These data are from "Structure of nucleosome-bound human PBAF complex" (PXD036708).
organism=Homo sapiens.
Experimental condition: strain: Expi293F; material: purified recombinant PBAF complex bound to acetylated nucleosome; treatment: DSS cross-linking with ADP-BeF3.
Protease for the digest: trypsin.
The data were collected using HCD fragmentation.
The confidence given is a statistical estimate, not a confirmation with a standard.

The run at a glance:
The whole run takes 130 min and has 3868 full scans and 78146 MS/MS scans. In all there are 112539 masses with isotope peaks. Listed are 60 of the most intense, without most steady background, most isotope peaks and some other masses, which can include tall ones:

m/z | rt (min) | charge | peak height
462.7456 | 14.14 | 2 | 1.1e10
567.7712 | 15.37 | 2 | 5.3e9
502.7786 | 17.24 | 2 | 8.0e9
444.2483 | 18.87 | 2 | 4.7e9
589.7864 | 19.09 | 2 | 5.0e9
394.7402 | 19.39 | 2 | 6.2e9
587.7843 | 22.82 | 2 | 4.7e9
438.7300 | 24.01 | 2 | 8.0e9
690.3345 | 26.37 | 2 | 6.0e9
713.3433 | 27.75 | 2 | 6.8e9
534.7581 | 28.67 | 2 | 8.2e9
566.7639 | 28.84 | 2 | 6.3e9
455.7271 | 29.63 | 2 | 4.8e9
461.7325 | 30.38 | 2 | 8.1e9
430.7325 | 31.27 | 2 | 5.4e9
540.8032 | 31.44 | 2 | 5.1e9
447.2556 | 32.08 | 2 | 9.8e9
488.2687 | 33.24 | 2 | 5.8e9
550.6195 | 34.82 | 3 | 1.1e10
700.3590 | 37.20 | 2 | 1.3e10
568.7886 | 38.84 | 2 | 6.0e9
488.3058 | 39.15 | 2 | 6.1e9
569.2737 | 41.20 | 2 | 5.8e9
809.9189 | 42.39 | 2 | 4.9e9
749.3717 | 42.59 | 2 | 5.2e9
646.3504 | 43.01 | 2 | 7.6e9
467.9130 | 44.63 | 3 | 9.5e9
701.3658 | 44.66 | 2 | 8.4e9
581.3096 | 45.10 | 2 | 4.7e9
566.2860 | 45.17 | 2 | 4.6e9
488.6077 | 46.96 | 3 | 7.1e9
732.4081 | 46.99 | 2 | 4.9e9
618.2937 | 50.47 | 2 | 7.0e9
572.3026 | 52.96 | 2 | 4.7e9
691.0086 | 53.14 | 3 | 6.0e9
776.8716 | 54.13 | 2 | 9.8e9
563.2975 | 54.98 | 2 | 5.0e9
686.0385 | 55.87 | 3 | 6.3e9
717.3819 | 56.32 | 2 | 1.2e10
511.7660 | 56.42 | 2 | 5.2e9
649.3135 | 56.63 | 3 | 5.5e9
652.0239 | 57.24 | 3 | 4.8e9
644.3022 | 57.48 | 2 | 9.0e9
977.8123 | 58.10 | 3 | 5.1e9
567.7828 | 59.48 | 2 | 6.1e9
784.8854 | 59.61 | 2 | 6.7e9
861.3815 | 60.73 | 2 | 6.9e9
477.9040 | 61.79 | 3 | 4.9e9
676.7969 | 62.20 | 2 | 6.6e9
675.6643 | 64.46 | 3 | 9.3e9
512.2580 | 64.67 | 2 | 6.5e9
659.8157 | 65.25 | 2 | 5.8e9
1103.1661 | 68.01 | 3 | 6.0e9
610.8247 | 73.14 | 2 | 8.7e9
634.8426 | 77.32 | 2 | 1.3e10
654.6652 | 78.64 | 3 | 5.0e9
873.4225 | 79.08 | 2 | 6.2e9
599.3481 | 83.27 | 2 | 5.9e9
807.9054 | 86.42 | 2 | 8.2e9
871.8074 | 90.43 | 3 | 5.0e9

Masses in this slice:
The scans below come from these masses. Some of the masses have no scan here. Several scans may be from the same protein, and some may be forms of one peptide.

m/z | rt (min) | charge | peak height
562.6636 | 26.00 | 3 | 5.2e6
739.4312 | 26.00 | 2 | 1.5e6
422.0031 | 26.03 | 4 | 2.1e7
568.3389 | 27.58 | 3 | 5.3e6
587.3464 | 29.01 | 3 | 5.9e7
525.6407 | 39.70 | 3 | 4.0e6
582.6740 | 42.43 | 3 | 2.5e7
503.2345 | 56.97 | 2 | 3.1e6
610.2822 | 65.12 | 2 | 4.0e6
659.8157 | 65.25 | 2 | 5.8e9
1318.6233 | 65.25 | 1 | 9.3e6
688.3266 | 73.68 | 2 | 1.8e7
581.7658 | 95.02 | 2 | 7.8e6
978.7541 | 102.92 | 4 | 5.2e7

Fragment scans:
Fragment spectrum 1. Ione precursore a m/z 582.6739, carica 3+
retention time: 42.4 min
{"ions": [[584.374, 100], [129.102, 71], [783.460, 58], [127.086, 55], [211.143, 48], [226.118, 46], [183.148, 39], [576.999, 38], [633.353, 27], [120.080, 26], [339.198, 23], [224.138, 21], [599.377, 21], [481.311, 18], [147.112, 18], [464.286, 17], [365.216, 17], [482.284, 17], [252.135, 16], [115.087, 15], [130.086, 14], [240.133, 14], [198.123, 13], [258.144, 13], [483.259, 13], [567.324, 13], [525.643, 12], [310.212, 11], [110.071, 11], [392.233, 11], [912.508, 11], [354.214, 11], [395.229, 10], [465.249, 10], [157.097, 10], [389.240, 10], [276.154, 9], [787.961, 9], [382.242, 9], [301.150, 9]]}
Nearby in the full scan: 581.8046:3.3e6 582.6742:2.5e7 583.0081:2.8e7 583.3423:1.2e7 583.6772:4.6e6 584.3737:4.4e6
Peaks accounted for: y1 +K (147.112), y2 +E (276.154), y3 +L (389.240), y5 +PL (599.377), y7 +PS (783.460), y7 2+ (392.233), y8 +E (912.508), y11 2+ +PQK (633.353), y14 2+ +PIV (787.961), y14 3+ (525.643), b3 +(+43.01)-KPI (382.242), b4 +V (481.311), b8 2+ (482.284), y1-H2O (129.102), y1-NH3 (130.086), y2-H2O (258.144), b2-NH3 (252.135), b3-NH3 (365.216), b4-NH3 (464.286), parent-NH3 3+ (576.999), int. PIV (310.212), int. PQK (354.214), int. PSPL (395.229), int. PQKE (483.259)
Shortlist:
#1 (+43.01)-KPIVPQKEPSPLLEK: medium
#2 K(+43.01)PIVPQKEPSPLLEK: very low
Positional isomers that this scan does not fully resolve.

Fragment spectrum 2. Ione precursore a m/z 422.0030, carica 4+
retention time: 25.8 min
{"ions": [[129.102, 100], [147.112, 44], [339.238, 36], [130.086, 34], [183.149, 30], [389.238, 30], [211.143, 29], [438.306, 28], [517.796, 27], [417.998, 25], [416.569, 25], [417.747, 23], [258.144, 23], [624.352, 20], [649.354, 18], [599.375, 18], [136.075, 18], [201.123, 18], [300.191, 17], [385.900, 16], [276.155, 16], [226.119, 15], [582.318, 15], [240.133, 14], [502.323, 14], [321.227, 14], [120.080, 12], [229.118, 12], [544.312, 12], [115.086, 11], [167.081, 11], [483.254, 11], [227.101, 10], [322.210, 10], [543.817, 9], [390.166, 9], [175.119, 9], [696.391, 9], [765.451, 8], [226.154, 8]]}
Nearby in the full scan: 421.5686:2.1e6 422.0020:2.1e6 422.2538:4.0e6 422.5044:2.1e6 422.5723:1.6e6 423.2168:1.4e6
Peaks accounted for: y1 +K (147.112), y2 +E (276.155), y3 +L (389.238), y4 +L (502.323), y5 +P (599.375), y5 2+ (300.191), y7 +PS(-18.01) (765.451), y11 2+ (624.352), y11 3+ (416.569), b2 +KP (226.154), b3 +I (339.238), b4 +V (438.306), b10 2+ (543.817), y1-H2O (129.102), y1-NH3 (130.086), y2-H2O (258.144), b3-H2O (321.227), b3-NH3 (322.210), b4-NH3 2+ (211.143), parent-NH3 4+ (417.747), int. PS(-18.01) (167.081), int. PQ (226.119), int. EP (227.101), int. PQKE (483.254), parent-NH3 4+ 13C (417.998)
Shortlist:
#1 KPIVPQKEPS(-18.01)PLLEK: medium
#2 KPIVPQKE(-18.01)PSPLLEK: very low
Positional isomers that this scan does not fully resolve.

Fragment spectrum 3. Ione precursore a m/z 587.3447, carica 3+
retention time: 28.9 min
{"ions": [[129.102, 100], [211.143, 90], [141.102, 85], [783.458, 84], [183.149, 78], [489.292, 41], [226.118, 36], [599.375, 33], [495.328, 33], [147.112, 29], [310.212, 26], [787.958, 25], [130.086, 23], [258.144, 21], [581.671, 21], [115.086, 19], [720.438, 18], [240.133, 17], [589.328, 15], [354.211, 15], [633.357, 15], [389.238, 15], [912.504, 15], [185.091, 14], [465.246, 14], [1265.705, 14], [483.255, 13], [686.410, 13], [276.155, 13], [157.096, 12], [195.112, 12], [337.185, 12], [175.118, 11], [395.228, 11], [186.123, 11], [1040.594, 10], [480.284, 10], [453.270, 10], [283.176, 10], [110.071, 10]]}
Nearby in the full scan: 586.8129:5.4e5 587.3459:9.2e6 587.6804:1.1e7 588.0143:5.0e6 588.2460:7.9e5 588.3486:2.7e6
Peaks accounted for: y1 +K (147.112), y2 +E (276.155), y3 +L (389.238), y5 +PL (599.375), y6 +S (686.410), y7 +P (783.458), y8 +E (912.504), y9 +K (1040.594), y11 +PQ (1265.705), y11 2+ (633.357), y14 2+ +PIV (787.958), b1 +(+57.02)-K (186.123), b2 +P (283.176), b4 +IV (495.328), b6 +PQ (720.438), b8 2+ +KE (489.292), y1-H2O (129.102), y1-NH3 (130.086), y2-H2O (258.144), b8-H2O 2+ (480.284), parent-NH3 3+ (581.671), int. PS-CO (157.096), int. PI-CO (183.149), int. PS (185.091), int. PI (211.143), int. PQ (226.118), int. PIV (310.212), int. PQK (354.211), int. PSPL (395.228), int. PLLE (453.270), int. PQKE (483.255)
Shortlist:
#1 (+57.02)-KPIVPQKEPSPLLEK: low
#2 K(+57.02)PIVPQKEPSPLLEK: low
Positional isomers that this scan does not fully resolve.

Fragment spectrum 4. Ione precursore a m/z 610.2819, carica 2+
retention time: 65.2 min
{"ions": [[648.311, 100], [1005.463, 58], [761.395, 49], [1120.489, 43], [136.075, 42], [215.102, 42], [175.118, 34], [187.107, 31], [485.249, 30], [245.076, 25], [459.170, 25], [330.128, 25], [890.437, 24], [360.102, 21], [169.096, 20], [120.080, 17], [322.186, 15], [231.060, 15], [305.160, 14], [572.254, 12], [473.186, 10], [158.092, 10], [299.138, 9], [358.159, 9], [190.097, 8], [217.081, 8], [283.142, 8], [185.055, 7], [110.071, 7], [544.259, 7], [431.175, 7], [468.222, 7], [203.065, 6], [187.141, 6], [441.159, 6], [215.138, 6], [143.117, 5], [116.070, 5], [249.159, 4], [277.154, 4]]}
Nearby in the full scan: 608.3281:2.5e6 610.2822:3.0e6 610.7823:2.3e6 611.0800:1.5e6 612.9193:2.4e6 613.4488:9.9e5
Peaks accounted for: y1 +R (175.118), y2 +F (322.186), y3 +Y (485.249), y4 +Y (648.311), y5 +I (761.395), y6 +E (890.437), y7 +D (1005.463), y8 +D (1120.489), b2 +VD (215.102), b3 +D (330.128), b4 +E (459.170), b5 +I (572.254), y1-NH3 (158.092), y2-NH3 (305.160), y3-NH3 (468.222), b4-H2O (441.159), a2 (187.107), a4 (431.175), a5 (544.259), int. DD-CO (203.065), int. DE-CO (217.081), int. DD (231.060), int. DE (245.076), int. IY-CO (249.159), int. IY (277.154), int. DEI (358.159), int. DDE (360.102), int. DDEI (473.186), immonium F (120.080), immonium Y (136.075)
Shortlist:
#1 VDDEIYYFR: high

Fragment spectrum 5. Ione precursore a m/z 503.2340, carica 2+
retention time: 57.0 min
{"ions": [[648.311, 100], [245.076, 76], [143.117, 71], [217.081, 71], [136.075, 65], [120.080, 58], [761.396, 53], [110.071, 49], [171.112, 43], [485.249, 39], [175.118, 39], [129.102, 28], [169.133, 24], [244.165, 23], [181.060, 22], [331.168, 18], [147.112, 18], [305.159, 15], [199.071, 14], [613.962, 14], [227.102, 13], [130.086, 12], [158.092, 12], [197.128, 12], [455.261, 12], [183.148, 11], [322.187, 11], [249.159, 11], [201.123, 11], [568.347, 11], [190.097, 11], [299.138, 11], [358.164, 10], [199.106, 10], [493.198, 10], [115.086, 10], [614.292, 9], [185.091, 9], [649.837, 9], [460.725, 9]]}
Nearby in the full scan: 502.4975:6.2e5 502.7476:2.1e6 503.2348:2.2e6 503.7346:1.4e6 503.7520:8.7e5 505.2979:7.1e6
Against scan 4, the neutral mass is about 214.10 Da lighter. Shared peaks include that scan's y1, y2, y3, y4 and y5. Moved by the same mass: that scan's b4 to 245.076 (b2 here).
Peaks accounted for: y1 +R (175.118), y2 +F (322.187), y3 +Y (485.249), y4 +Y (648.311), y5 +I (761.396), b2 +DE (245.076), y1-NH3 (158.092), y2-NH3 (305.159), a2 (217.081), immonium F (120.080), immonium Y (136.075)
Shortlist:
#1 DEIYYFR: high

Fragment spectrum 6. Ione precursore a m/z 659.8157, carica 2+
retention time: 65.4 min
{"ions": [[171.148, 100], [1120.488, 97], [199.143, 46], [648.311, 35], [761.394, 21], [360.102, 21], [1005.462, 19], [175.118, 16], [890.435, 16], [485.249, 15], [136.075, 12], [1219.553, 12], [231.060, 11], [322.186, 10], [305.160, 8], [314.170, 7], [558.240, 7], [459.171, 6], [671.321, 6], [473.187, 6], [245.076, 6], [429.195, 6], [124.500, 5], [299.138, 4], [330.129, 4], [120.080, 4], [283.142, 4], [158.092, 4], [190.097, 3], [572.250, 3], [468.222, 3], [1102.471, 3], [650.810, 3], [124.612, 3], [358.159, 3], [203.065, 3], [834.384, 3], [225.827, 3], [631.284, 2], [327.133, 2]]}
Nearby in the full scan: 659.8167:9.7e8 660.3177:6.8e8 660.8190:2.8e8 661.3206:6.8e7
Against scan 4, this peptide measures about 99.07 Da heavier. Shared peaks include scan 4's y1, y2, y3, y4, y5, y6, y7 and y8. Shifted by that mass: scan 4's b2 to 314.170 (b3 here), b3 to 429.195 (b4 here), b4 to 558.240 (b5 here), b5 to 671.321 (b6 here).
Peaks accounted for: y1 +R (175.118), y2 +F (322.186), y3 +Y (485.249), y4 +Y (648.311), y5 +I (761.394), y6 +E (890.435), y7 +D (1005.462), y8 +D (1120.488), y9 +V (1219.553), b2 +VV (199.143), b3 +D (314.170), b4 +D (429.195), b5 +E (558.240), b6 +I (671.321), b7 +Y (834.384), y1-NH3 (158.092), y2-NH3 (305.160), y3-NH3 (468.222), y4-NH3 (631.284), y8-H2O (1102.471), a2 (171.148), parent-H2O 2+ (650.810), int. DD-CO (203.065), int. DD (231.060), int. DE (245.076), int. YY-CO (299.138), int. YY (327.133), int. VDD (330.129), int. DEI (358.159), int. DDE (360.102), int. VDDE (459.171), int. DDEI (473.187), immonium F (120.080), immonium Y (136.075)
Shortlist:
#1 VVDDEIYYFR: high

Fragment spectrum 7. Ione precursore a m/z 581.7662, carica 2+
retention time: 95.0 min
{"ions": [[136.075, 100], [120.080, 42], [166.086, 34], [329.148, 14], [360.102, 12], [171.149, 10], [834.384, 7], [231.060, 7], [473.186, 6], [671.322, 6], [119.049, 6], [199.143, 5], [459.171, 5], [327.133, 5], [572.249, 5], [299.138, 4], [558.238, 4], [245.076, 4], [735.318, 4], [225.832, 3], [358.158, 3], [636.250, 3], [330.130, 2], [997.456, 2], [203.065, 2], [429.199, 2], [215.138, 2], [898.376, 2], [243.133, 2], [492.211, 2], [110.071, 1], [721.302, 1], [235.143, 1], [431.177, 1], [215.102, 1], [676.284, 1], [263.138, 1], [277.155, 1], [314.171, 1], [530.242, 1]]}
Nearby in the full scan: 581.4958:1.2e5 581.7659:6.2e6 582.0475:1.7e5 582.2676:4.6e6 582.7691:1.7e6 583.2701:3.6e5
Relative to scan 6, the neutral mass is about 156.10 Da lighter. Recurring here: scan 6's b2, b3, b4, b5, b6 and b7. Shifted by that mass: that scan's y2 to 166.086 (y1 here), y3 to 329.148 (y2 here), y4 to 492.211 (y3 here).
Peaks accounted for: y1 +F (166.086), y2 +Y (329.148), y3 +Y (492.211), b2 +VV (199.143), b3 +D (314.171), b4 +D (429.199), b5 +E (558.238), b6 +I (671.322), b7 +Y (834.384), b8 +Y (997.456), a2 (171.149), a5 (530.242), int. DD-CO (203.065), int. VD (215.102), int. EI-CO (215.138), int. DD (231.060), int. EI (243.133), int. DE (245.076), int. IY (277.155), int. YY-CO (299.138), int. YY (327.133), int. VDD (330.130), int. DEI (358.158), int. DDE (360.102), int. VDDE (459.171), int. DDEI (473.186), immonium F (120.080), immonium Y (136.075)
Shortlist:
#1 VVDDEIYYF: high

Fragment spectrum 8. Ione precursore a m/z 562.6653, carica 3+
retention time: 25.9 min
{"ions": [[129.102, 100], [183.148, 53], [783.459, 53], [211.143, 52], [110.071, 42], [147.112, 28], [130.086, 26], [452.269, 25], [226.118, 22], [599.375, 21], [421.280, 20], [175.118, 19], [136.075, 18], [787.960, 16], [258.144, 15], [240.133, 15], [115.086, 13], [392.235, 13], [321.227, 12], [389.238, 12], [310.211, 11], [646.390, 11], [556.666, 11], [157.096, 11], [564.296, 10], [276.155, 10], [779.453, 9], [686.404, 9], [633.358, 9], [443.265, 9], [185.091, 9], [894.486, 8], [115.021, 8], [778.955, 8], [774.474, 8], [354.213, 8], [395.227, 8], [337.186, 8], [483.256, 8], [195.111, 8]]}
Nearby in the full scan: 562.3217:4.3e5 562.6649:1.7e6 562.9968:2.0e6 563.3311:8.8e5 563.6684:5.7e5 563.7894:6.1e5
Peaks accounted for: nothing assigned
Shortlist: no confident match

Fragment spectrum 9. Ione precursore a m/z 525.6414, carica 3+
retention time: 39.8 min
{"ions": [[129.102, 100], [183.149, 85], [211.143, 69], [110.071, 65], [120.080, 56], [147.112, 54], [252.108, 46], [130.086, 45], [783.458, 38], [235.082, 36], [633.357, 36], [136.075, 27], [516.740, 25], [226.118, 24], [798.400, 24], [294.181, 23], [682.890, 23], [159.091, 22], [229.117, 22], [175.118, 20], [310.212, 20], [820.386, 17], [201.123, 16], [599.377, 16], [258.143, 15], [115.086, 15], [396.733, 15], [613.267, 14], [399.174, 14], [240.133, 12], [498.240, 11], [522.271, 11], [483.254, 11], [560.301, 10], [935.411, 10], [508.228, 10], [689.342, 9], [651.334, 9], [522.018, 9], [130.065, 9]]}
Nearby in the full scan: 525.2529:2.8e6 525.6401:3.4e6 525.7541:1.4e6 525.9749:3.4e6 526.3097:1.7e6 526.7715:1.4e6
Peaks accounted for: y1 +K (147.112), y5 (599.377), y7 +PS (783.458), y11 2+ (633.357), y12 2+ +V (682.890), b2 +PI (211.143), b3 +V (310.212), b7 2+ (396.733), y1-H2O (129.102), y1-NH3 (130.086), y2-H2O (258.143), a2 (183.149), int. PQKE (483.254)
Shortlist:
#1 PIVPQKEPSPLLEK: fairly high

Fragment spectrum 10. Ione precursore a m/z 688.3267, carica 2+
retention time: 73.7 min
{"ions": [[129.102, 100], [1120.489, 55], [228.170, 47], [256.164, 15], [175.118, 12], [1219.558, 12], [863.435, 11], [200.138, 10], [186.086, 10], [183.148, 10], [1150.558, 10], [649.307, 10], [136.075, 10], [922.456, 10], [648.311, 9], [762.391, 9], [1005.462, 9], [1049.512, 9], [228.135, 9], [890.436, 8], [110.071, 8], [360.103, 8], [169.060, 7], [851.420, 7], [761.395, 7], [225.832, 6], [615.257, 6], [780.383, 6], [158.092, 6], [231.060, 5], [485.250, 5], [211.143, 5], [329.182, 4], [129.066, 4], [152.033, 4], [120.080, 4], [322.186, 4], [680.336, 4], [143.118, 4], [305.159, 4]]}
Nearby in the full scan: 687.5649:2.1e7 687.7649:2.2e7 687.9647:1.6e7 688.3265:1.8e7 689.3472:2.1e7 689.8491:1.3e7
Relative to scan 6, this peptide measures about 57.02 Da heavier. The peaks in common include scan 6's y2, y3, y4, y5, y6, y7, y8 and y9. Moved by the same mass: that scan's b2 to 256.164, b5 to 615.257.
Peaks accounted for: y1 +R (175.118), y2 +F (322.186), y3 +Y (485.250), y4 +Y (648.311), y5 +I (761.395), y6 +E (890.436), y7 +D (1005.462), y8 +D (1120.489), y9 +V (1219.558), b2 +(+57.02)-VV (256.164), b5 +DDE (615.257), y1-NH3 (158.092), y2-NH3 (305.159), a1 (129.102), a2 (228.170), int. DD (231.060), int. DDE (360.103), immonium F (120.080), immonium Y (136.075)
Shortlist:
#1 (+57.02)-VVDDEIYYFR: medium

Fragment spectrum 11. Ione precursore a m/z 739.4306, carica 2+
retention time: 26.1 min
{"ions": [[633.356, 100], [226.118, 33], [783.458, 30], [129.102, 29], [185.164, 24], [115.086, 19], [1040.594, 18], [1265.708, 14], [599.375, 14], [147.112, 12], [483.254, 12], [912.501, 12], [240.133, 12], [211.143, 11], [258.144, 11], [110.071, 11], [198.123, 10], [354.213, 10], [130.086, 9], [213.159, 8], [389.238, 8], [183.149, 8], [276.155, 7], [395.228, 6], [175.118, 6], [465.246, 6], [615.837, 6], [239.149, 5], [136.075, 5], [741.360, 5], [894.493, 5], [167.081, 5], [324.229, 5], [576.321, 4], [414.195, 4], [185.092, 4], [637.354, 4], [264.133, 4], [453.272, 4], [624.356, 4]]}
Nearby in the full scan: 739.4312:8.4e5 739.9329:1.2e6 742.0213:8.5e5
Relative to scan 9, the neutral mass is about 97.06 Da lighter. Shared peaks include scan 9's y1, y5, y7 and y11 2+. Shifted by that mass: scan 9's b3 to 213.159 (b2 here).
Peaks accounted for: y1 +K (147.112), y2 +E (276.155), y3 +L (389.238), y5 +PL (599.375), y7 +PS (783.458), y8 +E (912.501), y9 +K (1040.594), y11 +PQ (1265.708), y11 2+ (633.356), b2 +IV (213.159), y1-H2O (129.102), y1-NH3 (130.086), y2-H2O (258.144), y8-H2O (894.493), y10-NH3 2+ (576.321), y11-H2O 2+ (624.356), a2 (185.164), int. PS-H2O (167.081), int. PL-CO (183.149), int. PS (185.092), int. PQ-CO (198.123), int. PL (211.143), int. PQ (226.118), int. PLL (324.229), int. PQK (354.213), int. PSPL (395.228), int. PLLE (453.272), int. PQKE (483.254), int. PSPLLE (637.354)
Shortlist:
#1 IVPQKEPSPLLEK: high

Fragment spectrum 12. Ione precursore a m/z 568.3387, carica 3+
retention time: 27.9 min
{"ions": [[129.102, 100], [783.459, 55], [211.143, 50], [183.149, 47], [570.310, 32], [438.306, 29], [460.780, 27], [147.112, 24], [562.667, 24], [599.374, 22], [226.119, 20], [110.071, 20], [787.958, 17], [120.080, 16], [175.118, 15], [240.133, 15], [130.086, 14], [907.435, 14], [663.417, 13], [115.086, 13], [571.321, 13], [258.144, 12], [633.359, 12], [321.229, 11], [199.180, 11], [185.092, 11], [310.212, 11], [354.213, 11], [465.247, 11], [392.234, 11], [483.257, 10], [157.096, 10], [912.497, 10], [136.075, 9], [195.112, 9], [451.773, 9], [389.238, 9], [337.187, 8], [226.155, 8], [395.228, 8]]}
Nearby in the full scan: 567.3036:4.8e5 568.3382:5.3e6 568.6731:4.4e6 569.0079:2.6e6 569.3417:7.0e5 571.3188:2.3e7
Against scan 9, the neutral mass is about 128.09 Da heavier. Shared peaks include scan 9's y1, y5, y7 and y11 2+. Shifted by that mass, divided by the ion's charge: scan 9's b3 to 438.306 (b4 here), b7 2+ to 460.780 (b8 2+ here).
Peaks accounted for: y1 +K (147.112), y3 +LE (389.238), y5 +PL (599.374), y7 +PS (783.459), y7 2+ (392.234), y8 +E (912.497), y11 2+ +PQK (633.359), y14 2+ +PIV (787.958), b2 +KP (226.155), b4 +IV (438.306), b6 +PQ (663.417), b8 2+ +KE (460.780), y1-H2O (129.102), y1-NH3 (130.086), y2-H2O (258.144), b3-H2O (321.229), b4-NH3 2+ (211.143), b8-H2O 2+ (451.773), parent-NH3 3+ (562.667), int. PS-CO (157.096), int. PS (185.092), int. PQ (226.119), int. PIV (310.212), int. PQK (354.213), int. PSPL (395.228), int. PQKE (483.257)
Shortlist:
#1 KPIVPQKEPSPLLEK: high

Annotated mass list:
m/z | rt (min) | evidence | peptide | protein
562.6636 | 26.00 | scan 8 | not assigned | -
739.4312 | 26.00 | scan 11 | IVPQKEPSPLLEK | PBRM1
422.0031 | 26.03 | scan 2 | KPIVPQKEPS(-18.01)PLLEK (site uncertain) | PBRM1
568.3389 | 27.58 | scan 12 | KPIVPQKEPSPLLEK | PBRM1
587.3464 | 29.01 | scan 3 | (+57.02)-KPIVPQKEPSPLLEK (site uncertain) | PBRM1
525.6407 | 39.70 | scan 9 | PIVPQKEPSPLLEK | PBRM1
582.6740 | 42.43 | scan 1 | (+43.01)-KPIVPQKEPSPLLEK (site uncertain) | PBRM1
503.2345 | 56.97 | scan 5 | DEIYYFR | PBRM1
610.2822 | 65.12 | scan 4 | VDDEIYYFR | PBRM1
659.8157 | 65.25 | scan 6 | VVDDEIYYFR | PBRM1
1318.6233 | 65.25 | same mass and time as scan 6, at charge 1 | VVDDEIYYFR | PBRM1
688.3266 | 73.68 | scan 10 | (+57.02)-VVDDEIYYFR (uncertain) | PBRM1, if the peptide is right
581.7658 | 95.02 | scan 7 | VVDDEIYYF | PBRM1
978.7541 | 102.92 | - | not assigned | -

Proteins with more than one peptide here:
- Scans 1, 2, 3, 4, 5, 6, 7, 9, 11 and 12: 7 peptides of Protein polybromo-1 (PBRM1, Q86U86). These scans cover residues 1283-1307 of its 1689 residues. Scan 10 may belong here too.